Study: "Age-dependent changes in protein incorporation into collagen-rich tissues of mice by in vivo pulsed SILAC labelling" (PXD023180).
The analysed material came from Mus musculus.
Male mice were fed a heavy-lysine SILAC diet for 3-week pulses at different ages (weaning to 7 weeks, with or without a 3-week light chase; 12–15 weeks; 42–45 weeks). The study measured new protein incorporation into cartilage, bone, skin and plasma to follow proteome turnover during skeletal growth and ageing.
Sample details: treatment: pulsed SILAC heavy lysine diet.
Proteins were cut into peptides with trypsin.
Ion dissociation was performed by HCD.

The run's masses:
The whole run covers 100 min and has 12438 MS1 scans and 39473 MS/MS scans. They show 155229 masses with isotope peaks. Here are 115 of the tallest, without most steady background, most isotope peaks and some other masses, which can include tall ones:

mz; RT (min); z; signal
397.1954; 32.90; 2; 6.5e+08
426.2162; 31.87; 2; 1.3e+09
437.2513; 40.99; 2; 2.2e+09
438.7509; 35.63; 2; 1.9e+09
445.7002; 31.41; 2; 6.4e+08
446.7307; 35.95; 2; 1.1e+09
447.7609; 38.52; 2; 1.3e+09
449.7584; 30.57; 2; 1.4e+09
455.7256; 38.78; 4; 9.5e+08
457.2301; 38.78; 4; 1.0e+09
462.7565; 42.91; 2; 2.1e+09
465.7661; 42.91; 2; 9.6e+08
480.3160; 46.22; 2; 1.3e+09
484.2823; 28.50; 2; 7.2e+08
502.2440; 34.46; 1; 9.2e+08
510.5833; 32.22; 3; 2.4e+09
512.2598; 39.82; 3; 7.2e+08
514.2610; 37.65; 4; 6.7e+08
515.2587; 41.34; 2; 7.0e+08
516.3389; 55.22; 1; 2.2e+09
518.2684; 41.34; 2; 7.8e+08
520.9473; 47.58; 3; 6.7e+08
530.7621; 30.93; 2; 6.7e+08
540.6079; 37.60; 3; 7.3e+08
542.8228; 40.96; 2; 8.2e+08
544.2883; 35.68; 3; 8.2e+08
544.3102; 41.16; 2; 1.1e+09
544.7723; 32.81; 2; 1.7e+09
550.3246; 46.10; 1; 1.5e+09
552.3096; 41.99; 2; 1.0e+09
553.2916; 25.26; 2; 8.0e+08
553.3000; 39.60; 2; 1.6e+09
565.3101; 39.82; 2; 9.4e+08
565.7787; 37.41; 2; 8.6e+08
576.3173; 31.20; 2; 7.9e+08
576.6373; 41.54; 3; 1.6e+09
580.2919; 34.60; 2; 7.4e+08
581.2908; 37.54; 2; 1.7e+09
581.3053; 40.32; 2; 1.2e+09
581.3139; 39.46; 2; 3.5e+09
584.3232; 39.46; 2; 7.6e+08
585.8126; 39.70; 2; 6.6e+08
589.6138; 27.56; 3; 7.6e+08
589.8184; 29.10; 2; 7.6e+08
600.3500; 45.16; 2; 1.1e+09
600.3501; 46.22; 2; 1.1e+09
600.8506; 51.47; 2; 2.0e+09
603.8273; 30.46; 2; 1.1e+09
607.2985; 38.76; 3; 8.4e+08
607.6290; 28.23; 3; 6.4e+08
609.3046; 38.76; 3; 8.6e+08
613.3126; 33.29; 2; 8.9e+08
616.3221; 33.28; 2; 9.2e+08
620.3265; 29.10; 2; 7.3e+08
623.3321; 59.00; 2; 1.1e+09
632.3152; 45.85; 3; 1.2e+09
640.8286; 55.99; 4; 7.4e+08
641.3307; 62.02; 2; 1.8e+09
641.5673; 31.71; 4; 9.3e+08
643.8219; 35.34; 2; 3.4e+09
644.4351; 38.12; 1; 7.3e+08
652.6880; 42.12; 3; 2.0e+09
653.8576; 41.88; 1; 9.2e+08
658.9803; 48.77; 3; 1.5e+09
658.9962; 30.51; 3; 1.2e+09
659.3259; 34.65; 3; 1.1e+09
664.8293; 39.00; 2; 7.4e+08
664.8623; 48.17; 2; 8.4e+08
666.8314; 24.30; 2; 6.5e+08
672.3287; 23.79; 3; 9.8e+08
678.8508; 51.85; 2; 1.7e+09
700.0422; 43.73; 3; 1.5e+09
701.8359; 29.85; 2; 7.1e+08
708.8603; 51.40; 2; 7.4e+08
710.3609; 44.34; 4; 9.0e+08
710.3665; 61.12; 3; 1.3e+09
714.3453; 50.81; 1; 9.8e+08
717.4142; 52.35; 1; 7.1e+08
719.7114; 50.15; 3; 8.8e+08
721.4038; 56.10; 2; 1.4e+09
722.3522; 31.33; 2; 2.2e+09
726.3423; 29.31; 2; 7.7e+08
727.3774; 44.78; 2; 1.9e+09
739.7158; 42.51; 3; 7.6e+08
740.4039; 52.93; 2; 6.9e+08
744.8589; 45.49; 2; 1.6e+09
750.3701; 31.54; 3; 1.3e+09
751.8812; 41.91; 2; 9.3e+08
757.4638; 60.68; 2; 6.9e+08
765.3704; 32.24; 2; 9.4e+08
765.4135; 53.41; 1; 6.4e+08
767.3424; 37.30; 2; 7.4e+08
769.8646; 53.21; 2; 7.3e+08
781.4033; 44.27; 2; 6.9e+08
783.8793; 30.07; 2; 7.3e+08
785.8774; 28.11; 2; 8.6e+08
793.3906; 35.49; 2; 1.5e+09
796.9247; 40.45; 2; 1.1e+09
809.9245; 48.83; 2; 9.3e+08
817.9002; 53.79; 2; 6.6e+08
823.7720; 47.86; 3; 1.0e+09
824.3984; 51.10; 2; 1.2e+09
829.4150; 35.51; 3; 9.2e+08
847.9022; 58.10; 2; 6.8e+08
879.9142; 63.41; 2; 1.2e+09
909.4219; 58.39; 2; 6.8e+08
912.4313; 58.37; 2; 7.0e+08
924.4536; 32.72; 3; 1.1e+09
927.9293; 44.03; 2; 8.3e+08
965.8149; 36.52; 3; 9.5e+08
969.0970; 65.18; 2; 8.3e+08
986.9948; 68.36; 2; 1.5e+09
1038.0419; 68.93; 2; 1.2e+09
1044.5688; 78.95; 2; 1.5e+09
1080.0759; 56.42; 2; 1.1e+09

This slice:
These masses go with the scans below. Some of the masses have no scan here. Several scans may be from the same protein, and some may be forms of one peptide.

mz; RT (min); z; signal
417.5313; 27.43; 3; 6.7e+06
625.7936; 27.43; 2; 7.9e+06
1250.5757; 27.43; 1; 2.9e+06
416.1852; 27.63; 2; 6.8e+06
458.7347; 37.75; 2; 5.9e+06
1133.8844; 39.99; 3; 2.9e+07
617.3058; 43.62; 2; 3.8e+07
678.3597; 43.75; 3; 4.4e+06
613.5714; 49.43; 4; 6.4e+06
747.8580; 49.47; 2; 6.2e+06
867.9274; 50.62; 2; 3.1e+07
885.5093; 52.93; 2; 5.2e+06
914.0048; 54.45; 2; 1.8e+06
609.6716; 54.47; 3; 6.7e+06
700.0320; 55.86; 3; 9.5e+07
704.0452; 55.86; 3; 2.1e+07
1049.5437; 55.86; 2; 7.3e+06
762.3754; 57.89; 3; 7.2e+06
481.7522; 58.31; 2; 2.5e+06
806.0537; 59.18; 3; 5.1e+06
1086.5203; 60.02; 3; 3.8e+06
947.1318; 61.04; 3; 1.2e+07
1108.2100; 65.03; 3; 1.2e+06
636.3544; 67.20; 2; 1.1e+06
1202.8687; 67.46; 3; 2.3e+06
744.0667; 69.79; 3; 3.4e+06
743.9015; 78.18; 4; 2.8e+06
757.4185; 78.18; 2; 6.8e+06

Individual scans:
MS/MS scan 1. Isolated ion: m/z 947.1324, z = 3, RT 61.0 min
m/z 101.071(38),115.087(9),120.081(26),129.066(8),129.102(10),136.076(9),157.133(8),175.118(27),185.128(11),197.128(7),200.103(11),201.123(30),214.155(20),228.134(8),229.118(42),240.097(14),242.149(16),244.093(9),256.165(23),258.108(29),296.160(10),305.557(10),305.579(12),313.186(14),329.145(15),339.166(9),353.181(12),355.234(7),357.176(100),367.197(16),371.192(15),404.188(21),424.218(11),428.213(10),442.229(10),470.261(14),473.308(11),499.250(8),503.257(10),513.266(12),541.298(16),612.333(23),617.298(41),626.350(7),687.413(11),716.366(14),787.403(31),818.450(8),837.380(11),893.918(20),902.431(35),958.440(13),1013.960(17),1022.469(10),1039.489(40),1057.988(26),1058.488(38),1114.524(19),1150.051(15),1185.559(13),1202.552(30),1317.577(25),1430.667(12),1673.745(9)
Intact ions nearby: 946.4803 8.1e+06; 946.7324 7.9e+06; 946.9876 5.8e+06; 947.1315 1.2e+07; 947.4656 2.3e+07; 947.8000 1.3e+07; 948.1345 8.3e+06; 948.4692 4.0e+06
Fragment matches: 175.12 y1 +R | 404.19 y3 +ND | 503.26 y4 +V | 617.30 y5 +N | 716.37 y6 +V | 787.40 y7 +A | 902.43 y8 +D | 1039.49 y9 +H | 1202.55 y10 +Y | 1317.58 y11 +D | 1430.67 y12 +L | 1673.75 y14 +NE | 837.38 y14++ | 893.92 y15++ +L | 958.44 y16++ +E | 1022.47 y17++ +Q | 1057.99 y18++ +A | 1114.52 y19++ +I | 1150.05 y20++ +A | 1185.56 y21++ +A | 229.12 b2 +VE | 357.18 b3 +Q | 470.26 b4 +I | 541.30 b5 +A | 612.33 b6 +A | 1013.96 y17-NH3++ | 339.17 b3-H2O | 201.12 a2 | 157.13 IA-CO internal | 185.13 IA internal | 200.10 AQ internal | 214.16 QI-CO internal | 228.13 LN internal | 240.10 EQ-H2O internal | 242.15 QI internal | 244.09 NE internal | 256.17 IAA internal | 258.11 EQ internal | 313.19 QIA internal | 329.15 AQE internal | 353.18 EQI-H2O internal | 371.19 EQI internal | 442.23 EQIA internal | 101.07 Q immonium | 136.08 Y immonium | 1058.49 y18++ iso1
Candidate: VEQIAAIAQELNELDYHDAVNVNDR (near certain, 99%)

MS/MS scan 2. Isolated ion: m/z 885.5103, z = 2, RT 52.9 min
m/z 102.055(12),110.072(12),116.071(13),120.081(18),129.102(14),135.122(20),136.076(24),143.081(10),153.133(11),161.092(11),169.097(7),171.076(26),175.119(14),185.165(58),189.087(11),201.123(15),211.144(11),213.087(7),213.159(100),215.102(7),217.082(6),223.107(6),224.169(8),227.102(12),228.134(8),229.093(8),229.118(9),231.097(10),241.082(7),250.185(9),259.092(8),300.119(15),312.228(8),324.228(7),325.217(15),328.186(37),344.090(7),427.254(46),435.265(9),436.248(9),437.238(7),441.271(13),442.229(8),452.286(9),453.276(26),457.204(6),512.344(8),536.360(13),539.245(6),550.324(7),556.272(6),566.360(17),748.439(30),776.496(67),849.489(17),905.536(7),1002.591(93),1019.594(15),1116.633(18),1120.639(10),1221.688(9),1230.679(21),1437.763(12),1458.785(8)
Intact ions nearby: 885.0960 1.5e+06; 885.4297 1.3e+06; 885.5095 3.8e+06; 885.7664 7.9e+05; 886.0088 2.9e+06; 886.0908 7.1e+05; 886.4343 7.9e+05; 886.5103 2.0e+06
Fragment matches: 153.13 y1 +K[Label:13C(6)] | 224.17 y2 +A | 325.22 y3 +T | 453.28 y4 +Q | 566.36 y5 +I | 776.50 y7 +PL | 905.54 y8 +E | 1002.59 y9 +P | 1116.63 y10 +N | 1230.68 y11 +N | 1458.79 y13 +DI | 213.16 b2 +VL | 312.23 b3 +V | 427.25 b4 +D | 135.12 y1-H2O | 435.27 y4-H2O | 436.25 y4-NH3 | 185.17 a2 | 201.12 DI-CO internal | 211.14 PL internal | 215.10 VD internal | 227.10 PE internal | 228.13 IN internal | 229.09 NN internal | 229.12 DI internal | 324.23 PLI internal | 328.19 LVD internal | 437.24 PEPL internal | 441.27 LVDI internal | 442.23 VDIN internal | 452.29 PLIQ internal | 457.20 DINN internal | 550.32 PEPLI internal | 102.06 E immonium
Candidate: VLVDINNPEPLIQTAK[Label:13C(6)] (near certain, 99%)

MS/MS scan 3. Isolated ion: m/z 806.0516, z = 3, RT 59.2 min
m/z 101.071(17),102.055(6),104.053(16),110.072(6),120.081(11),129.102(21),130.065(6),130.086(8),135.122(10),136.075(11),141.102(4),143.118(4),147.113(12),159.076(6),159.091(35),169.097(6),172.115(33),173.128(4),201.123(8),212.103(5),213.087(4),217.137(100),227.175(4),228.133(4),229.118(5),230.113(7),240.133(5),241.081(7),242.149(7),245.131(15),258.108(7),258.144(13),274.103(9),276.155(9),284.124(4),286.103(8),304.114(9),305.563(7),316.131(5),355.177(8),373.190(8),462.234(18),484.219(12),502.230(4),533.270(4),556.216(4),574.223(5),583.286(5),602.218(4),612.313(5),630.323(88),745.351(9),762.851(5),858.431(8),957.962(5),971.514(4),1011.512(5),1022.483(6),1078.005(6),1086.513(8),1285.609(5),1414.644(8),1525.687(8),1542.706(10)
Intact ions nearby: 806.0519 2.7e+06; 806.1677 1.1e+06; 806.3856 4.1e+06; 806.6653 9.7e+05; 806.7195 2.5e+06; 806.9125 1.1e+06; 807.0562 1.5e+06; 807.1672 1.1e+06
Fragment matches: 147.11 y1 +K | 276.16 y2 +E | 462.23 y3 +W | 533.27 y4 +A | 630.32 y5 +P | 745.35 y6 +D | 858.43 y7 +L | 971.51 y8 +L | 957.96 y15++ | 1022.48 y16++ +E | 1086.51 y17++ +Q | 245.13 b2 +MI | 373.19 b3 +Q | 502.23 b4 +E | 129.10 y1-H2O | 130.09 y1-NH3 | 258.14 y2-H2O | 612.31 y5-H2O | 1078.01 y17-NH3++ | 355.18 b3-H2O | 484.22 b4-H2O | 217.14 a2 | 141.10 PA-CO internal | 169.10 PA internal | 201.12 DL-CO internal | 213.09 DP internal | 227.18 LL internal | 229.12 DL internal | 230.11 QE-CO internal | 242.15 IQ internal | 258.11 QE internal | 284.12 DPA internal | 316.13 EW internal | 101.07 Q immonium | 102.06 E immonium | 104.05 M immonium | 159.09 W immonium
Candidate: MIQEEEWDRDLLLDPAWEK (near certain, 99%)

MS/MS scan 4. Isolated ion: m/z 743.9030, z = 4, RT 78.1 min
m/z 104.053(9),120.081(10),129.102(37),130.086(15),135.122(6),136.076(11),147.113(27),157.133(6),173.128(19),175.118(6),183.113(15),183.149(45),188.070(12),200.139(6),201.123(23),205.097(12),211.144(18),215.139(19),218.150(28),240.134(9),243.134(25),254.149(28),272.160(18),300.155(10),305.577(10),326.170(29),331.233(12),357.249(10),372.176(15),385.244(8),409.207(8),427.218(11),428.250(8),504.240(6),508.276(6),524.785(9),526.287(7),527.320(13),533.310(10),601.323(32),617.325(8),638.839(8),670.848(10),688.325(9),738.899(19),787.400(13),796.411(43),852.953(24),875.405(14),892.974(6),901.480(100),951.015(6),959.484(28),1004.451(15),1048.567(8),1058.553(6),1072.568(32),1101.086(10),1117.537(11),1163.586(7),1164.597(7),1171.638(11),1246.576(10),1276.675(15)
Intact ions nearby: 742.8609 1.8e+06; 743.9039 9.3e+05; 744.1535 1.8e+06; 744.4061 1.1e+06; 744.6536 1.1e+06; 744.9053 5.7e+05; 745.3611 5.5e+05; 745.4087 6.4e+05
Fragment matches: 147.11 y1 +K | 218.15 y2 +A | 331.23 y3 +L | 533.31 y5 +AM | 1048.57 y9 | 524.79 y9++ | 1163.59 y10 +D | 1276.68 y11 +L | 638.84 y11++ | 738.90 y13++ +TV | 796.41 y14++ +D | 852.95 y15++ +L | 901.48 y16++ +P | 601.32 y16+++ | 951.02 y17++ +V | 201.12 b2 +LS | 272.16 b3 +A | 385.24 b4 +I | 959.48 b9 | 1072.57 b10 +L | 1171.64 b11 +V | 129.10 y1-H2O | 130.09 y1-NH3 | 200.14 y2-H2O | 892.97 y16-NH3++ | 183.11 b2-H2O | 254.15 b3-H2O | 173.13 a2 | 357.25 a4 | 183.15 PL-CO internal | 211.14 PL internal | 300.16 GEL internal | 326.17 PLD internal | 427.22 PLDT internal | 428.25 KGEL internal | 526.29 PLDTV internal | 104.05 M immonium | 1164.60 y10 iso1
Candidate: LSAIMEKGELVPLDTVLDMLRDAMLAK (near certain, 99%)
Further peaks fit a co-eluting peptide: IEELEEEIEAER/2 at m/z 744.85, with 175.12 y1 | 243.13 b2 | 372.18 b3 | 504.24 y4 | 617.33 y5 | 875.41 y7 | 1004.45 y8 | 1117.54 y9 | 1246.58 y10

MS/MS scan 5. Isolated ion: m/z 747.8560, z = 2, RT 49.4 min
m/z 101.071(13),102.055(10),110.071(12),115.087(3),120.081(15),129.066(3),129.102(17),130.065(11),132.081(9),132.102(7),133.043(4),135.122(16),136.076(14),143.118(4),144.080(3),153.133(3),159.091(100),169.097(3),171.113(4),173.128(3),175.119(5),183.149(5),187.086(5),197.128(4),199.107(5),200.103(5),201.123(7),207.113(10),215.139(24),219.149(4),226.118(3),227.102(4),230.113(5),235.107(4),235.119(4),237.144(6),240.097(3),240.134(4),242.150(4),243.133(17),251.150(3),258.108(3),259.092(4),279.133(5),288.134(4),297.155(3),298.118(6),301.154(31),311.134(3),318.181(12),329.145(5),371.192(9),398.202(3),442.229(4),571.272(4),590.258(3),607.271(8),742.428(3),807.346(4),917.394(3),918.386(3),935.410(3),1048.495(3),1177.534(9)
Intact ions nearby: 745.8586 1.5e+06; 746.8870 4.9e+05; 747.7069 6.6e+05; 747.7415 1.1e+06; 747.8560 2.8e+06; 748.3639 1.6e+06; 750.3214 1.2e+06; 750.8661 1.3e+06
Fragment matches: 132.10 y1 +L | 318.18 y2 +W | 243.13 b2 +LE | 371.19 b3 +Q | 442.23 b4 +A | 571.27 b5 +E | 1048.50 b9 | 1177.53 b10 +E | 215.14 a2 | 311.13 EQA-H2O internal | 329.15 EQA internal | 101.07 Q immonium | 102.06 E immonium | 136.08 Y immonium | 159.09 W immonium
Candidate: LEQAEKGYEEWL (near certain, 99%)

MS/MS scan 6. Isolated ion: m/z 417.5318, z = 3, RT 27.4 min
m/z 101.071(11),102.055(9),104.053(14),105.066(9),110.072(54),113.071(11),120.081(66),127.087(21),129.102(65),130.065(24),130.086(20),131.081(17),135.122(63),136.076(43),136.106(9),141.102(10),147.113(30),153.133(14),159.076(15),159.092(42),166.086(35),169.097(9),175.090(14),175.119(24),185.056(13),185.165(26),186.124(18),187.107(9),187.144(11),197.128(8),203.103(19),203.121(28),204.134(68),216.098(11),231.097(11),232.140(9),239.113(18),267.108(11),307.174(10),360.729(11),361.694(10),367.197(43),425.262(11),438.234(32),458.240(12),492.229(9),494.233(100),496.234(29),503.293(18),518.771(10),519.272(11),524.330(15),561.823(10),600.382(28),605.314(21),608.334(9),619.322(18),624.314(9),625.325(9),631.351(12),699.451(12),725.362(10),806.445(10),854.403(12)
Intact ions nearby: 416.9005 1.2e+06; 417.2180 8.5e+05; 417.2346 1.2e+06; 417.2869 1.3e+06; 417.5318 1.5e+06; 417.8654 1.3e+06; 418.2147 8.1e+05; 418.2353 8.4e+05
Fragment matches: 147.11 y1 +K | 204.13 y2 +G | 367.20 y3 +Y | 438.23 y4 +A | 624.31 y5 +W | 725.36 y6 +T | 854.40 y7 +E | 496.23 y8++ +H | 159.08 b2 +AS | 129.10 y1-H2O | 130.09 y1-NH3 | 186.12 y2-H2O | 187.11 y2-NH3 | 131.08 a2 | 102.06 E immonium | 110.07 H immonium | 136.08 Y immonium | 159.09 W immonium
Candidate: ASTHETWAYGK (near certain, 99%)

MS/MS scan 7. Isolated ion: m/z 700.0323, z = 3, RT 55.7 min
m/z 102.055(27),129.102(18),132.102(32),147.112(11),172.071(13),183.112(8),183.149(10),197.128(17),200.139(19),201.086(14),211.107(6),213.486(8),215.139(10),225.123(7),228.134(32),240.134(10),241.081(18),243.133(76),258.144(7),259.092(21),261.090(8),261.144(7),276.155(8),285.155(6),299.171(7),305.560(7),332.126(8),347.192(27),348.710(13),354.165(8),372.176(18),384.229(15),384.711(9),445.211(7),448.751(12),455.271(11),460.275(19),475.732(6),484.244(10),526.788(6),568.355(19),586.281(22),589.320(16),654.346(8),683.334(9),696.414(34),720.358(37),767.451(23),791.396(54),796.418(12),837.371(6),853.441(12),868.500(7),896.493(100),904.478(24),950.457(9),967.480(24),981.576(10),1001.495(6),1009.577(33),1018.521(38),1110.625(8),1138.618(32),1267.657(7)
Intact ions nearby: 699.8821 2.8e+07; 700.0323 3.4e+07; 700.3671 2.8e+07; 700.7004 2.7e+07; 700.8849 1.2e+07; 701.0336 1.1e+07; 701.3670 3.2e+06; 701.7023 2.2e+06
Fragment matches: 147.11 y1 +K | 276.16 y2 +E | 347.19 y3 +A | 460.28 y4 +I | 589.32 y5 +E | 720.36 y6 +M | 791.40 y7 +A | 904.48 y8 +L | 1018.52 y9 +N | 228.13 b2 +LN | 586.28 b5 +KDD | 683.33 b6 +P | 796.42 b7 +I | 853.44 b8 +G | 967.48 b9 +N | 484.24 b9++ | 654.35 b12++ +INL | 129.10 y1-H2O | 258.14 y2-H2O | 1001.50 y9-NH3 | 211.11 b2-NH3 | 950.46 b9-NH3 | 475.73 b9-NH3++ | 200.14 a2 | 285.16 IGN internal | 299.17 NLA internal | 332.13 AME internal | 445.21 LAME internal | 102.06 E immonium
Candidate: LNKDDPIGNINLAMEIAEK (near certain, 99%)

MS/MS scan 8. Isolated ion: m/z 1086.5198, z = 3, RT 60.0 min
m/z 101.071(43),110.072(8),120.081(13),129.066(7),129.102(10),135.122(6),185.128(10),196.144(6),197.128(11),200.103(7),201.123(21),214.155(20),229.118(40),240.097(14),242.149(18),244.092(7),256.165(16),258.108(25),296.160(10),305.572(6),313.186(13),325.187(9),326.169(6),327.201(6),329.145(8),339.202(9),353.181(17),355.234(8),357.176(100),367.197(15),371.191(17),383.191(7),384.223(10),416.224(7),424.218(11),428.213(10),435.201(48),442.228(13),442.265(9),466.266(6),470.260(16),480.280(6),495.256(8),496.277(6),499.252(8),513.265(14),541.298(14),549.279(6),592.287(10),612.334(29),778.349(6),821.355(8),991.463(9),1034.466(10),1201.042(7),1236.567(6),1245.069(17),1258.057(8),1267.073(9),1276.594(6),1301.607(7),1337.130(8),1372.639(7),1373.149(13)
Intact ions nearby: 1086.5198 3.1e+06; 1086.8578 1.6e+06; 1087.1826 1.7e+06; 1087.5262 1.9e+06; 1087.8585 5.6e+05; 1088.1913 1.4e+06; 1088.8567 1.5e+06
Fragment matches: 592.29 y4 | 821.36 y6 +ND | 1034.47 y8 +NV | 229.12 b2 +VE | 357.18 b3 +Q | 470.26 b4 +I | 541.30 b5 +A | 612.33 b6 +A | 129.10 y1-H2O | 1258.06 y21-NH3++ | 201.12 a2 | 442.27 a4 | 256.17 IAA internal | 313.19 QIA internal | 327.20 AAIA internal | 329.15 AQE internal | 353.18 EQI-H2O internal | 371.19 EQI internal | 384.22 QIAA internal | 442.23 EQIA internal | 101.07 Q immonium | 110.07 H immonium
Candidate: VEQIAAIAQELNELDYHDAVNVNDRC[Carbamidomethyl]Q[Deamidated]K via the M+1 peak (likely, 70%); or VEQIAAIAQELNELDYHDAVNVN[Deamidated]DRC[Carbamidomethyl]QK via the M+1 peak (long shot, 5%)

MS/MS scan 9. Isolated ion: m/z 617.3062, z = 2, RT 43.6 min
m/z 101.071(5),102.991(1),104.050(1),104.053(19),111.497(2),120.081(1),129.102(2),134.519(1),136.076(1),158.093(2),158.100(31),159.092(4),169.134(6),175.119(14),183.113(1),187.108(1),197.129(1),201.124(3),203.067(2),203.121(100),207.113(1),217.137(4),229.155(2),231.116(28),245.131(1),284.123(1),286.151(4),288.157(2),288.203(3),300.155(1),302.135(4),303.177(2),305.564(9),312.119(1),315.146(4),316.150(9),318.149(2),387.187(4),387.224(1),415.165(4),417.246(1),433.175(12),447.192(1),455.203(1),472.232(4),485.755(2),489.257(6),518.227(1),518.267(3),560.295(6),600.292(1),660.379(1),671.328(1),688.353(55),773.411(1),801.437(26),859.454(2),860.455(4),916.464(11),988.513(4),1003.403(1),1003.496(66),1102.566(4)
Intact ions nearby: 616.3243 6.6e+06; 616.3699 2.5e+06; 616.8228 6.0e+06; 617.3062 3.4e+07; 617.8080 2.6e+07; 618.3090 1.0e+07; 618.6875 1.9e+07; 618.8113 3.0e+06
Fragment matches: 175.12 y1 +R | 303.18 y2 +Q | 489.26 y3 +W | 560.30 y4 +A | 688.35 y6 +AG | 801.44 y7 +I | 916.46 y8 +D | 1003.50 y9 +S | 1102.57 y10 +V | 231.12 b2 +MV | 318.15 b3 +S | 433.18 b4 +D | 158.09 y1-NH3 | 286.15 y2-NH3 | 472.23 y3-NH3 | 600.29 y5-NH3 | 671.33 y6-NH3 | 415.17 b4-H2O | 203.12 a2 | 187.11 VS internal | 203.07 SD internal | 284.12 VSD-H2O internal | 300.16 DIA internal | 302.14 VSD internal | 315.15 WQ internal | 316.15 SDI internal | 387.19 SDIA internal | 101.07 Q immonium | 104.05 M immonium | 159.09 W immonium
Candidate: MVSDIAGAWQR (near certain, 99%)

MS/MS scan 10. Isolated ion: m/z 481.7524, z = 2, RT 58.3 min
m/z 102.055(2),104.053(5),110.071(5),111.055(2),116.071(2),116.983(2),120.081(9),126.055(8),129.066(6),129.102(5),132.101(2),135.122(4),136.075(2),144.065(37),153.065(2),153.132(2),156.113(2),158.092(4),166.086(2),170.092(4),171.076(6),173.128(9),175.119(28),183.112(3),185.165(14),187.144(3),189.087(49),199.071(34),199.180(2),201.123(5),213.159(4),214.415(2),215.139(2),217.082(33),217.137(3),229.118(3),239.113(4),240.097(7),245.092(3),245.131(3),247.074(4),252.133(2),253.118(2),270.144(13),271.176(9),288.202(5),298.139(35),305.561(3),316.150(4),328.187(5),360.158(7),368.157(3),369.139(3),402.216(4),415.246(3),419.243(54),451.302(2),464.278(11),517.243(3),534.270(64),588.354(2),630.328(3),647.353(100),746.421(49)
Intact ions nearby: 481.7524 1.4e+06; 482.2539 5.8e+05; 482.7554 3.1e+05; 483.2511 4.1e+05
Fragment matches: 175.12 y1 +R | 288.20 y2 +L | 419.24 y3 +M | 534.27 y4 +D | 647.35 y5 +L | 746.42 y6 +V | 217.08 b2 +DT | 316.15 b3 +V | 158.09 y1-NH3 | 271.18 y2-NH3 | 402.22 y3-NH3 | 517.24 y4-NH3 | 630.33 y5-NH3 | 199.07 b2-H2O | 298.14 b3-H2O | 189.09 a2 | 173.13 TV-CO internal | 183.11 TV-H2O internal | 185.17 VL-CO internal | 201.12 TV internal | 213.16 VL internal | 217.14 ML-CO internal | 229.12 LD internal | 245.13 ML internal | 247.07 DM internal | 328.19 VLD internal | 360.16 LDM internal | 104.05 M immonium
Candidate: DTVLDMLR (near certain, 99%)

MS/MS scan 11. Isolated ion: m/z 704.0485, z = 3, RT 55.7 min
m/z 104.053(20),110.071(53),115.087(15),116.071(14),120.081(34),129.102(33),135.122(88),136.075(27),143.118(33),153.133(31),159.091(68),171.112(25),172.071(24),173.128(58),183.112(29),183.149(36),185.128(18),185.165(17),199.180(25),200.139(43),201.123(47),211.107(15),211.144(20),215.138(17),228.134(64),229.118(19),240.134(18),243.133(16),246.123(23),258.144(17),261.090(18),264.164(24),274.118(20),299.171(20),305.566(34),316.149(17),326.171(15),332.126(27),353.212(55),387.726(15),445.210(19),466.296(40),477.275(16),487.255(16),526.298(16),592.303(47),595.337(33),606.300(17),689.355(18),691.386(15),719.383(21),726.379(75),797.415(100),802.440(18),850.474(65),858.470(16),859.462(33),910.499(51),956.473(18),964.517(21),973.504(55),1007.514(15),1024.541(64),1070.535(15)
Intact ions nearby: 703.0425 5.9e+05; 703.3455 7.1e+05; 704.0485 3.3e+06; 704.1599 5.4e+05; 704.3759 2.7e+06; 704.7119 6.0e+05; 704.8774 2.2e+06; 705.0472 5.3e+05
Fragment matches: 153.13 y1 +K[Label:13C(6)] | 353.21 y3 +AE | 466.30 y4 +I | 595.34 y5 +E | 726.38 y6 +M | 797.42 y7 +A | 910.50 y8 +L | 1024.54 y9 +N | 228.13 b2 +LN | 477.28 b4 +K[Label:13C(6)]D | 592.30 b5 +D | 689.36 b6 +P | 802.44 b7 +I | 859.46 b8 +G | 973.50 b9 +N | 487.26 b9++ | 135.12 y1-H2O | 264.16 y2-H2O | 1007.51 y9-NH3 | 211.11 b2-NH3 | 956.47 b9-NH3 | 200.14 a2 | 143.12 IG-CO internal | 171.11 IG internal | 172.07 GN internal | 183.15 PI-CO internal | 185.13 LA internal | 211.14 PI internal | 215.14 EI-CO internal | 243.13 EI internal | 261.09 ME internal | 299.17 NLA internal | 326.17 DPI internal | 332.13 AME internal | 445.21 LAME internal | 104.05 M immonium
Candidate: LNK[Label:13C(6)]DDPIGNINLAMEIAEK[Label:13C(6)] (near certain, 99%)

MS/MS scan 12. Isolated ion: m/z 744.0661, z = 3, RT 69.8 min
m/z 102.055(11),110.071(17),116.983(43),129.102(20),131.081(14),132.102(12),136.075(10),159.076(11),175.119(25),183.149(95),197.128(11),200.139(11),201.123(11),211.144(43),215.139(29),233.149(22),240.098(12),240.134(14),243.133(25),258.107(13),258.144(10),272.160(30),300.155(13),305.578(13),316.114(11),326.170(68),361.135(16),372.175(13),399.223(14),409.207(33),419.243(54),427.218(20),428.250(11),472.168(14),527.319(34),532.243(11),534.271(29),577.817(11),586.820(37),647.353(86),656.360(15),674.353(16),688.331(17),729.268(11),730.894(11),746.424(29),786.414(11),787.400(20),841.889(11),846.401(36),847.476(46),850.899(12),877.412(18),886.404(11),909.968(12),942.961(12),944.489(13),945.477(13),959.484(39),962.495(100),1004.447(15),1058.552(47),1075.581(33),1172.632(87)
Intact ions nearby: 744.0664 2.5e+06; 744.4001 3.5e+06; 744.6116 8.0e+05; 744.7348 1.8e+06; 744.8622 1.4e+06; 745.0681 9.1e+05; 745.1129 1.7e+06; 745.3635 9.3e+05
Compared with scan 10, the neutral mass is about 1267.69 Da heavier. Shared peaks include scan 10's y1, y3, y4, y5 and y6.
Fragment matches: 175.12 y1 +R | 419.24 y3 +ML | 534.27 y4 +D | 647.35 y5 +L | 746.42 y6 +V | 847.48 y7 +T | 962.50 y8 +D | 1075.58 y9 +L | 1172.63 y10 +P | 586.82 y10++ | 159.08 b2 +SA | 272.16 b3 +I | 532.24 b5 +ME | 846.40 b8 +KGE | 959.48 b9 +L | 1058.55 b10 +V | 944.49 y8-H2O | 945.48 y8-NH3 | 577.82 y10-H2O++ | 131.08 a2 | 183.15 PL-CO internal | 197.13 VP internal | 201.12 TV internal | 211.14 PL internal | 215.14 EL-CO internal | 240.13 EK-H2O internal | 243.13 EL internal | 258.14 EK internal | 300.16 GEL internal | 326.17 PLD internal | 399.22 GELV internal | 427.22 PLDT internal | 428.25 KGEL internal | 102.06 E immonium
Candidate: SAIMEKGELVPLDTVLDMLR (near certain, 99%)

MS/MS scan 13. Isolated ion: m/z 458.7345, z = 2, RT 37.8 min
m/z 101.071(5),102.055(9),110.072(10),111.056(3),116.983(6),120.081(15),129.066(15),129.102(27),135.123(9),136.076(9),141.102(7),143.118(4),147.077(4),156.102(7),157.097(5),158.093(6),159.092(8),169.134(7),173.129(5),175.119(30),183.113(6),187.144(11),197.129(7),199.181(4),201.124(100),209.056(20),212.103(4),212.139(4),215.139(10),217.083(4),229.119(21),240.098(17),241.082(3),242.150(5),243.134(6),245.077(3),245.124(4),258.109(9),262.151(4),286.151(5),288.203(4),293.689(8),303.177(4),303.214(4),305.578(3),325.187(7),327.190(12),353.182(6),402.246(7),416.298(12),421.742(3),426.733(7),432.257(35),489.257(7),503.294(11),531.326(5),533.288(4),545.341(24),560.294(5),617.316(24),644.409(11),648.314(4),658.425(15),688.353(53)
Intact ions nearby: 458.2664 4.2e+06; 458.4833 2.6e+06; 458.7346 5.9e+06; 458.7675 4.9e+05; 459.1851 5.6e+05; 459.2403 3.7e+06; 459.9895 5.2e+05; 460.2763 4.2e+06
Against scan 9, the neutral mass is about 317.14 Da lighter. Recurring here: scan 9's y1, y2, y3, y4 and y6.
Fragment matches: 175.12 y1 +R | 303.18 y2 +Q | 489.26 y3 +W | 560.29 y4 +A | 617.32 y5 +G | 688.35 y6 +A | 229.12 b2 +DI | 158.09 y1-NH3 | 286.15 y2-NH3 | 201.12 a2 | 242.15 IAG internal | 101.07 Q immonium | 159.09 W immonium
Candidate: DIAGAWQR (near certain, 99%)

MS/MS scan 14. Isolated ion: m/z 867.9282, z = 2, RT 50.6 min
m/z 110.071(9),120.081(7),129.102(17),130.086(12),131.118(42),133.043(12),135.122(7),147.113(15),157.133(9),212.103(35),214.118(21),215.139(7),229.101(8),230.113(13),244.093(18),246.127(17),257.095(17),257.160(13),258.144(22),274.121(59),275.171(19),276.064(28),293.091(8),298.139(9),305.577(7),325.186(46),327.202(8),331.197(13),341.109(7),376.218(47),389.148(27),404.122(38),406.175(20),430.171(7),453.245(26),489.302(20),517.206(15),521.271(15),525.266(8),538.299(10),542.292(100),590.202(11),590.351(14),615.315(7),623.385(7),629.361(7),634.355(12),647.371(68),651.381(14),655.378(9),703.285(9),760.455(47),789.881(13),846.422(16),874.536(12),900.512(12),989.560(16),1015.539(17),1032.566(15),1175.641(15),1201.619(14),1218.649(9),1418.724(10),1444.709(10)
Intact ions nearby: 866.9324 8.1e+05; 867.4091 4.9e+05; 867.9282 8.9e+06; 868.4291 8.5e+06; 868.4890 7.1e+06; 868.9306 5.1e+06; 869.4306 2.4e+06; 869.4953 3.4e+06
Fragment matches: 147.11 y1 +K | 275.17 y2 +Q | 376.22 y3 +T | 489.30 y4 +L | 590.35 y5 +T | 647.37 y6 +G | 760.46 y7 +L | 1032.57 y9 +DR[Deamidated] | 1218.65 y10 +W | 274.12 b2 +IC[Carbamidomethyl] | 389.15 b3 +D | 517.21 b4 +Q | 703.29 b5 +W | 129.10 y1-H2O | 130.09 y1-NH3 | 257.16 y2-H2O | 258.14 y2-NH3 | 629.36 y6-H2O | 900.51 y8-NH3 | 1015.54 y9-NH3 | 1201.62 y10-NH3 | 1444.71 y12-NH3 | 246.13 a2 | 404.12 C[Carbamidomethyl]DQ internal | 430.17 DQW internal | 590.20 C[Carbamidomethyl]DQW internal | 133.04 C(cam) immonium
Candidate: IC[Carbamidomethyl]DQWDR[Deamidated]LGTLTQK (very likely, 90%)

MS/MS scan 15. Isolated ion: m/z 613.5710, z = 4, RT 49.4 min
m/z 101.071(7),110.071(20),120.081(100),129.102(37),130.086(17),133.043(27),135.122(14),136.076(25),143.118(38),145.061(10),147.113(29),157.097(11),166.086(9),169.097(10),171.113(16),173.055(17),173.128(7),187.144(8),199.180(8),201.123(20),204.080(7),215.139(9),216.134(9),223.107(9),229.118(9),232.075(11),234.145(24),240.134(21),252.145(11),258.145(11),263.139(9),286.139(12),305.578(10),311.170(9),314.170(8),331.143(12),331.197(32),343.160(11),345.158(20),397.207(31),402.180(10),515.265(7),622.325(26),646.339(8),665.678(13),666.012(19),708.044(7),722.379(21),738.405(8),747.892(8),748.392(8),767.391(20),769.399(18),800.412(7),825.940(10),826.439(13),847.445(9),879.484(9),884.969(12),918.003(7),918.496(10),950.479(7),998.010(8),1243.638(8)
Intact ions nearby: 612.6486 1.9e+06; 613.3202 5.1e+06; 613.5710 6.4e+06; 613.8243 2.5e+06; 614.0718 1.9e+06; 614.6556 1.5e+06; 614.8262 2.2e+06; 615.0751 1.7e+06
Fragment matches: 147.11 y1 +K | 234.15 y2 +S | 397.21 y3 +Y | 738.41 y6 +LID | 950.48 y8 +PD | 1243.64 y10 +HR | 622.33 y10++ | 173.06 b2 +DG | 286.14 b3 +L | 343.16 b4 +G | 129.10 y1-H2O | 130.09 y1-NH3 | 216.13 y2-H2O | 847.45 b15-H2O++ | 145.06 a2 | 258.15 a3 | 331.14 GLC[Carbamidomethyl] internal | 345.16 LC[Carbamidomethyl]A internal | 402.18 GLC[Carbamidomethyl]A internal | 110.07 H immonium | 133.04 C(cam) immonium | 136.08 Y immonium
Candidate: DGLGLC[Carbamidomethyl]ALIHRHRPDLIDYSK via the M+2 peak (very likely, 90%)

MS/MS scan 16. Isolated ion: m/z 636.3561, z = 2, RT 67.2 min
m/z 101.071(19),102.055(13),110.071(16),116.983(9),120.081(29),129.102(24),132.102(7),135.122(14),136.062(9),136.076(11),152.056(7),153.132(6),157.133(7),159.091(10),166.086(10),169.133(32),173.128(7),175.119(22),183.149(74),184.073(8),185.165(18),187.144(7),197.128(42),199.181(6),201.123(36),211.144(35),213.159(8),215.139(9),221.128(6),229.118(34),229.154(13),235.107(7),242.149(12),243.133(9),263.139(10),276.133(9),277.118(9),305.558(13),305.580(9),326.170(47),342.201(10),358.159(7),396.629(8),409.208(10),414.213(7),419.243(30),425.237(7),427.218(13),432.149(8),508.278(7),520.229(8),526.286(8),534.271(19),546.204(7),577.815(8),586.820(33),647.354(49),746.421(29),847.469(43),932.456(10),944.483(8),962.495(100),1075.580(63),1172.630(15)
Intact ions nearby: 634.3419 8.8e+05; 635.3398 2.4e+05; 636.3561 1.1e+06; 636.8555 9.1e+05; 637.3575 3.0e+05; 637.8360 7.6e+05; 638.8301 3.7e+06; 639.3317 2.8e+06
Against scan 10, this peptide measures about 309.21 Da heavier. The peaks in common include scan 10's y1, y3, y4, y5 and y6. Moved by the same mass: scan 10's b2 to 526.29 (b5 here).
Fragment matches: 175.12 y1 +R | 419.24 y3 +ML | 534.27 y4 +D | 647.35 y5 +L | 746.42 y6 +V | 847.47 y7 +T | 962.50 y8 +D | 1075.58 y9 +L | 1172.63 y10 +P | 586.82 y10++ | 197.13 b2 +VP | 425.24 b4 +LD | 526.29 b5 +T | 944.48 y8-H2O | 577.82 y10-H2O++ | 508.28 b5-H2O | 169.13 a2 | 173.13 TV-CO internal | 183.15 PL-CO internal | 185.17 VL-CO internal | 201.12 TV internal | 211.14 PL internal | 213.16 VL internal | 229.12 LD internal | 326.17 PLD internal | 427.22 PLDT internal
Candidate: VPLDTVLDMLR (near certain, 99%)

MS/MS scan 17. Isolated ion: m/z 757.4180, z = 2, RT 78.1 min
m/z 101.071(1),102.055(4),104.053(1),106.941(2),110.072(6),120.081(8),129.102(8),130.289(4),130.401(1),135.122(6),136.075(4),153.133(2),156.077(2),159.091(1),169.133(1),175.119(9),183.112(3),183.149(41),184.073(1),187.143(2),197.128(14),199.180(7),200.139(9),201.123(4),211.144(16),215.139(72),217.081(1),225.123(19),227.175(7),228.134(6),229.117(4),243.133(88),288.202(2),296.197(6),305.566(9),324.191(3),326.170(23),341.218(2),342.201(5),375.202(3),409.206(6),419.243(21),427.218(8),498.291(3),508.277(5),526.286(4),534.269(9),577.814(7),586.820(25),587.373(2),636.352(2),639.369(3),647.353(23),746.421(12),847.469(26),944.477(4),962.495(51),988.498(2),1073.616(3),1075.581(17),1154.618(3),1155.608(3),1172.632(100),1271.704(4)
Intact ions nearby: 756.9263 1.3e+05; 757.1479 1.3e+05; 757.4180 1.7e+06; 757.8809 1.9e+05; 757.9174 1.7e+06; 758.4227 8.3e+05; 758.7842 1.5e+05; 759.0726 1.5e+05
Compared with scan 16, the neutral mass is about 242.12 Da heavier. Recurring here: that scan's y4, y5, y6, y7, y8, y9, y10 and y10++.
Fragment matches: 175.12 y1 +R | 288.20 y2 +L | 419.24 y3 +M | 534.27 y4 +D | 647.35 y5 +L | 746.42 y6 +V | 847.47 y7 +T | 962.50 y8 +D | 1075.58 y9 +L | 1172.63 y10 +P | 586.82 y10++ | 1271.70 y11 +V | 636.35 y11++ | 243.13 b2 +EL | 342.20 b3 +V | 944.48 y8-H2O | 1154.62 y10-H2O | 1155.61 y10-NH3 | 577.81 y10-H2O++ | 225.12 b2-H2O | 324.19 b3-H2O | 102.06 a1 | 215.14 a2 | 169.13 VP-CO internal | 183.11 TV-H2O internal | 183.15 PL-CO internal | 197.13 VP internal | 201.12 TV internal | 211.14 PL internal | 217.08 DT internal | 229.12 LD internal | 326.17 PLD internal | 427.22 PLDT internal | 526.29 PLDTV internal | 639.37 PLDTVL internal | 104.05 M immonium
Candidate: ELVPLDTVLDMLR (near certain, 99%)

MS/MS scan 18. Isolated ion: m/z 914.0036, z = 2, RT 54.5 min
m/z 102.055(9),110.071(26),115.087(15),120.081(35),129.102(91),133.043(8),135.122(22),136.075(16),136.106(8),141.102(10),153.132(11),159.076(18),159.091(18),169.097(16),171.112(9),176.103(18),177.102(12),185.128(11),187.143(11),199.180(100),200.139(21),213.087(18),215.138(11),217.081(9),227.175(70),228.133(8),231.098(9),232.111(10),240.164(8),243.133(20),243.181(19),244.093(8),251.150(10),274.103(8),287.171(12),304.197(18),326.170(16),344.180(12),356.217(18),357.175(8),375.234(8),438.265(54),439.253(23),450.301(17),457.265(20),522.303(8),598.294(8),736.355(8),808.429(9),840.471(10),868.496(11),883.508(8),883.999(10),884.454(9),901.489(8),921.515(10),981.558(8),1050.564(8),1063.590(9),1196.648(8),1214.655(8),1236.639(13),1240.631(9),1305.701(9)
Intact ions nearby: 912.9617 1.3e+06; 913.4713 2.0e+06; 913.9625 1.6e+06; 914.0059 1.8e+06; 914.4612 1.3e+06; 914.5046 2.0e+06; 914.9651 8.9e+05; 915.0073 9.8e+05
Fragment matches: 176.10 y1 +R[Deamidated] | 304.20 y2 +K | 375.23 y3 +A | 522.30 y4 +F | 901.49 y7 +HLE | 227.18 b2 +LL | 356.22 b3 +E | 457.27 b4 +T | 1305.70 b11 | 159.08 y1-NH3 | 287.17 y2-NH3 | 884.45 y7-NH3 | 1240.63 y10-NH3 | 439.25 b4-H2O | 199.18 a2 | 326.17 LET-H2O internal | 344.18 LET internal | 357.18 IDQ internal | 102.06 E immonium | 110.07 H immonium | 120.08 F immonium
Candidate: LLETIDQLHLEFAKR[Deamidated] (very likely, 90%)

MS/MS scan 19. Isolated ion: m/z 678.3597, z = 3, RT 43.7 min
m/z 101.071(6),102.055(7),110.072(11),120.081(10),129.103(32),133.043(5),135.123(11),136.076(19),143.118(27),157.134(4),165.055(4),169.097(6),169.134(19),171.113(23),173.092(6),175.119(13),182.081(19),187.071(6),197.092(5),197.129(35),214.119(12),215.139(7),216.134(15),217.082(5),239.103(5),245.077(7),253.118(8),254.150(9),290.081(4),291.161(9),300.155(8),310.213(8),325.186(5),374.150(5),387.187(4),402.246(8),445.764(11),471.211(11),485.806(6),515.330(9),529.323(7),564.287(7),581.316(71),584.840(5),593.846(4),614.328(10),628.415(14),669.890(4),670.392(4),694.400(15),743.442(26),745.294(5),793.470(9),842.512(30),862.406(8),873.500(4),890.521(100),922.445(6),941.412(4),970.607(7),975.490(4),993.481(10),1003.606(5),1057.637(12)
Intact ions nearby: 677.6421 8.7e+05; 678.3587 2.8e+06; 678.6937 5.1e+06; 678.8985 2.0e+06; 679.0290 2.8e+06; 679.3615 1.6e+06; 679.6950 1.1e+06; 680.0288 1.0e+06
Fragment matches: 175.12 y1 +R | 581.32 y5 | 291.16 y5++ | 694.40 y6 +I | 793.47 y7 +V | 890.52 y8 +P | 445.76 y8++ | 1003.61 y9 +L | 214.12 b2 +VN | 374.15 b3 +C[Carbamidomethyl] | 745.29 b7 | 564.29 y5-NH3 | 873.50 y8-NH3 | 197.09 b2-NH3 | 941.41 b9-H2O | 310.21 LPV internal | 101.07 Q immonium | 102.06 E immonium | 110.07 H immonium | 133.04 C(cam) immonium
Candidate: VNC[Carbamidomethyl]EGQGLTALPVIPAHTR (near certain, 99%)

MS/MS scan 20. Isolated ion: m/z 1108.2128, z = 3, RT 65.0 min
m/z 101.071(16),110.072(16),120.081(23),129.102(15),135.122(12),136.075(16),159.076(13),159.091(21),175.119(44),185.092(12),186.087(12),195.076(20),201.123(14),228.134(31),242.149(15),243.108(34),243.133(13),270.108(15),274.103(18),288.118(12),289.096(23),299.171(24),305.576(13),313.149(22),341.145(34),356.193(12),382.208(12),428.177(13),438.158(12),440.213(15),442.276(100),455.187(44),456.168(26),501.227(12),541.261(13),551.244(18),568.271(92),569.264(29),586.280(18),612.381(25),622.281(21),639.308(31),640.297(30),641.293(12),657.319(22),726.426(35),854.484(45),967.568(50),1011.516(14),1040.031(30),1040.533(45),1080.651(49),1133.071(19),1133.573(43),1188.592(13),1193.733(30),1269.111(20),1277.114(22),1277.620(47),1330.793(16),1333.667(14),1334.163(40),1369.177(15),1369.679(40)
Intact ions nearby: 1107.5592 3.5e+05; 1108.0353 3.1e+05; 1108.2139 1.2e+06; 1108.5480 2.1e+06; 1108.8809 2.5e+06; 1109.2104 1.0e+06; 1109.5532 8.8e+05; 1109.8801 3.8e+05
Fragment matches: 175.12 y1 +R | 442.28 y4 +PAV | 612.38 y6 +GL | 726.43 y7 +N | 854.48 y8 +Q | 967.57 y9 +L | 1080.65 y10 +L | 1193.73 y11 +L | 1330.79 y12 +H | 1011.52 y18++ | 1040.03 y19++ +G | 1133.07 y20++ +W | 1277.11 y22++ +C[Carbamidomethyl]Q | 1333.67 y23++ +I | 1369.18 y24++ +A | 288.12 b3 +ETG | 586.28 b6 +ANL | 657.32 b7 +A | 1188.59 y21-NH3++ | 270.11 b3-H2O | 341.15 b4-H2O | 455.19 b5-H2O | 456.17 b5-NH3 | 568.27 b6-H2O | 639.31 b7-H2O | 640.30 b7-NH3 | 159.08 TG internal | 186.09 AN internal | 228.13 NL internal | 242.15 LQ internal | 243.11 QN internal | 289.10 C[Carbamidomethyl]Q internal | 299.17 ANL internal | 356.19 LQN internal | 382.21 NGLP internal | 101.07 Q immonium | 110.07 H immonium | 120.08 F immonium | 159.09 W immonium | 1040.53 y19++ iso1 | 1133.57 y20++ iso1 | 1277.62 y22++ iso1 | 1334.16 y23++ iso1 | 1369.68 y24++ iso1
Candidate: ETGANLAIC[Carbamidomethyl]QWGFDDEANHLLLQNGLPAVR (near certain, 99%)

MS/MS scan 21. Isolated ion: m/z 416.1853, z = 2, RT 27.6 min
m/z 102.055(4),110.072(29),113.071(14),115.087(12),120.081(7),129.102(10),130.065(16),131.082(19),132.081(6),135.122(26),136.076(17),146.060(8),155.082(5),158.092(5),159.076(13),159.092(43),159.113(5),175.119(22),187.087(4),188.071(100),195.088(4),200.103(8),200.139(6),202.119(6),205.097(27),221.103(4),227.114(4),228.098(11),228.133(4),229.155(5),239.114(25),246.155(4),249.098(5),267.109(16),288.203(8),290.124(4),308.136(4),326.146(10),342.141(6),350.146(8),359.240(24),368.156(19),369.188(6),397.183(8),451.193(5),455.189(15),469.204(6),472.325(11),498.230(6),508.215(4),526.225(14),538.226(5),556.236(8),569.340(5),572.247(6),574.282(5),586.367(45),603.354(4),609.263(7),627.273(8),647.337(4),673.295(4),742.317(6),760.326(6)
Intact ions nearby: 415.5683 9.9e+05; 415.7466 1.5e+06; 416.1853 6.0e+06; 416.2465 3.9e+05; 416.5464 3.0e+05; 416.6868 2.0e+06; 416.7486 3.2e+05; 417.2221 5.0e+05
Fragment matches: 205.10 y1 +W | 572.25 y4 +HET | 673.30 y5 +T | 760.33 y6 +S | 159.08 b2 +AS | 397.18 b4 +TH | 526.23 b5 +E | 627.27 b6 +T | 187.09 y1-H2O | 742.32 y6-H2O | 508.22 b5-H2O | 609.26 b6-H2O | 131.08 a2 | 369.19 a4 | 498.23 a5 | 308.14 STH-H2O internal | 326.15 STH internal | 350.15 THE-H2O internal | 368.16 THE internal | 455.19 STHE internal | 469.20 THET internal | 102.06 E immonium | 110.07 H immonium | 159.09 W immonium
Candidate: ASTHETW (near certain, 99%)

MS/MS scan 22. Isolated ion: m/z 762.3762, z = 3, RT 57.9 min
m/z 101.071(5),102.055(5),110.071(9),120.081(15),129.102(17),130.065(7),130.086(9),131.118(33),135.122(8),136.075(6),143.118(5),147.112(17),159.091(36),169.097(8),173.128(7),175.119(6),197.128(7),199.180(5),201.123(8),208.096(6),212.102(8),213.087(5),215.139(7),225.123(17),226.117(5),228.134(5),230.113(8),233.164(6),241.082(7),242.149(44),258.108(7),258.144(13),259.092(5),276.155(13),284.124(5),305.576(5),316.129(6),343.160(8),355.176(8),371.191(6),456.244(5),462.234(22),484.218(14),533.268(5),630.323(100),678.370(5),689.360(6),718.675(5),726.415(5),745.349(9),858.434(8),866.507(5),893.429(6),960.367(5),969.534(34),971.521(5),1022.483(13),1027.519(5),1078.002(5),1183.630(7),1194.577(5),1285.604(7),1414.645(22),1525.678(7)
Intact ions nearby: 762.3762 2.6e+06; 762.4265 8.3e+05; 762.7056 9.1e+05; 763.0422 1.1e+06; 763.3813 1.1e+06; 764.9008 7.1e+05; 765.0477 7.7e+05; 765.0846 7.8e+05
Against scan 3, the neutral mass is about 131.03 Da lighter. Shared peaks include that scan's y2, y3, y4, y5, y6, y7, y8 and y16++.
Fragment matches: 147.11 y1 +K | 276.16 y2 +E | 462.23 y3 +W | 533.27 y4 +A | 630.32 y5 +P | 745.35 y6 +D | 858.43 y7 +L | 971.52 y8 +L | 678.37 y11++ +RDL | 1022.48 y16++ | 242.15 b2 +IQ | 371.19 b3 +E | 129.10 y1-H2O | 130.09 y1-NH3 | 258.14 y2-H2O | 1078.00 y17-NH3++ | 225.12 b2-NH3 | 169.10 PA internal | 213.09 DP internal | 230.11 QE-CO internal | 241.08 EE-H2O internal | 258.11 QE internal | 259.09 EE internal | 284.12 DPA internal | 316.13 EW internal | 355.18 PAW internal | 484.22 PAWE internal | 101.07 Q immonium | 102.06 E immonium | 159.09 W immonium
Candidate: IQEEEWDRDLLLDPAWEK (near certain, 99%)

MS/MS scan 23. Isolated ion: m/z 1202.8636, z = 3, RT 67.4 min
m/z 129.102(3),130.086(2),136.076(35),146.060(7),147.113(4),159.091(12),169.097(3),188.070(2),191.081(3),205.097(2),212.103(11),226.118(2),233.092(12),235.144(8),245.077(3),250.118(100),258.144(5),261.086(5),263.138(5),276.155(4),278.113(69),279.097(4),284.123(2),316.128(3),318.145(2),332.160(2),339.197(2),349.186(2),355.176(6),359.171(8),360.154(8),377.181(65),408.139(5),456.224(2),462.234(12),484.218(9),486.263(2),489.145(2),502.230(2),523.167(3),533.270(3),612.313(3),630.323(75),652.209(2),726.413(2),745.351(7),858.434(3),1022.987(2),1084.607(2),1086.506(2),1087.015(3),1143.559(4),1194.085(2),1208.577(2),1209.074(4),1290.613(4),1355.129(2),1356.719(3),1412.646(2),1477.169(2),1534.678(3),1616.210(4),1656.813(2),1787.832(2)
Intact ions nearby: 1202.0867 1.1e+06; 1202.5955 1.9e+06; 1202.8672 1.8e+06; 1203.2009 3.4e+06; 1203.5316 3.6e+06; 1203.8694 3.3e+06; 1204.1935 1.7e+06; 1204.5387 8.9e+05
Compared with scan 3, this peptide measures about 1190.44 Da heavier. The peaks in common include scan 3's y1, y2, y3, y4, y5, y6, y7 and y17++.
Fragment matches: 147.11 y1 +K | 276.16 y2 +E | 462.23 y3 +W | 533.27 y4 +A | 630.32 y5 +P | 745.35 y6 +D | 858.43 y7 +L | 486.26 y8++ +L | 1084.61 y9 +L | 1086.51 y17++ | 1208.58 y19++ +MI | 278.11 b2 +NY | 377.18 b3 +V | 129.10 y1-H2O | 130.09 y1-NH3 | 258.14 y2-H2O | 612.31 y5-H2O | 261.09 b2-NH3 | 359.17 b3-H2O | 360.15 b3-NH3 | 250.12 a2 | 349.19 a3 | 169.10 PA internal | 235.14 YV-CO internal | 245.08 DE internal | 263.14 YV internal | 279.10 YD internal | 284.12 DPA internal | 316.13 EW internal | 355.18 PAW internal | 408.14 YDE internal | 484.22 PAWE internal | 489.15 DEDE internal | 502.23 MIQE internal | 523.17 YDED internal | 136.08 Y immonium | 159.09 W immonium | 1087.02 y17++ iso1 | 1209.07 y19++ iso1
Candidate: NYVYDEDEYMIQEEEWDRDLLLDPAWEK (near certain, 99%)

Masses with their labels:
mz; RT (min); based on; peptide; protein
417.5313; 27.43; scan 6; ASTHETWAYGK; Actn2
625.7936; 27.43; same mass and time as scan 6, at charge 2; ASTHETWAYGK; Actn2
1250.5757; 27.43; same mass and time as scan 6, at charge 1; ASTHETWAYGK; Actn2
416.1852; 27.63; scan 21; ASTHETW; Actn2
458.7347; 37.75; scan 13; DIAGAWQR; Actn2
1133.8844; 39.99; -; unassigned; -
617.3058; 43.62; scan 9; MVSDIAGAWQR; Actn2
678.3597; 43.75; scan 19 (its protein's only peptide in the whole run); VNC[Carbamidomethyl]EGQGLTALPVIPAHTR; Gp9 (rests on one peptide)
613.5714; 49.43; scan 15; DGLGLC[Carbamidomethyl]ALIHRHRPDLIDYSK via the M+2 peak; Actn2
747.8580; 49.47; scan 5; LEQAEKGYEEWL; Actn2 (or a close relative)
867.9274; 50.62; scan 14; IC[Carbamidomethyl]DQWDR[Deamidated]LGTLTQK; Actn2
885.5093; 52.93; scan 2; VLVDINNPEPLIQTAK[Label:13C(6)]; Cct5
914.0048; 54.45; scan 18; LLETIDQLHLEFAKR[Deamidated]; Actn2
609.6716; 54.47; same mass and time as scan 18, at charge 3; LLETIDQLHLEFAKR[Deamidated]; Actn2
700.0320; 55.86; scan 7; LNKDDPIGNINLAMEIAEK; Actn2
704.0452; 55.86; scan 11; LNK[Label:13C(6)]DDPIGNINLAMEIAEK[Label:13C(6)]; Actn2
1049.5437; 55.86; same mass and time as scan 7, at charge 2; LNKDDPIGNINLAMEIAEK; Actn2
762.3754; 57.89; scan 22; IQEEEWDRDLLLDPAWEK; Actn2
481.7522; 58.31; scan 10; DTVLDMLR; Ak1
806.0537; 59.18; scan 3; MIQEEEWDRDLLLDPAWEK; Actn2
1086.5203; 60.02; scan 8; VEQIAAIAQELNELDYHDAVNVNDRC[Carbamidomethyl]Q[Deamidated]K via the M+1 peak (uncertain); Actn2, if the peptide is right
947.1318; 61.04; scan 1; VEQIAAIAQELNELDYHDAVNVNDR; Actn2
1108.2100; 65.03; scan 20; ETGANLAIC[Carbamidomethyl]QWGFDDEANHLLLQNGLPAVR; Cct5
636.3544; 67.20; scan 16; VPLDTVLDMLR; Ak1
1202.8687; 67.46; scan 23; NYVYDEDEYMIQEEEWDRDLLLDPAWEK; Actn2
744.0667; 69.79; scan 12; SAIMEKGELVPLDTVLDMLR; Ak1
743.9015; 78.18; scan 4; LSAIMEKGELVPLDTVLDMLRDAMLAK; Ak1
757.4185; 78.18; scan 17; ELVPLDTVLDMLR; Ak1

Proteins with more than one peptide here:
- Scans 1, 3, 5, 6, 7, 9, 11, 13, 14, 15, 18, 21, 22 and 23: 13 peptides of Alpha-actinin-2 (Actn2, Q9JI91). These scans cover residues 11-38, 182-221, 367-389, 410-420, 458-482, 486-499 and 510-524 of its 894 residues. 1 of the peptides could also come from a close relative. Scan 8 may belong here too.
- Scans 2 and 20: 2 peptides of T-complex protein 1 subunit epsilon (Cct5, P80316). These scans cover residues 155-170 and 294-323 of its 541 residues.
- Scans 4, 10, 12, 16 and 17: 5 peptides of Adenylate kinase isoenzyme 1 (Ak1, Q9R0Y5). These scans cover residues 57-83 of its 194 residues.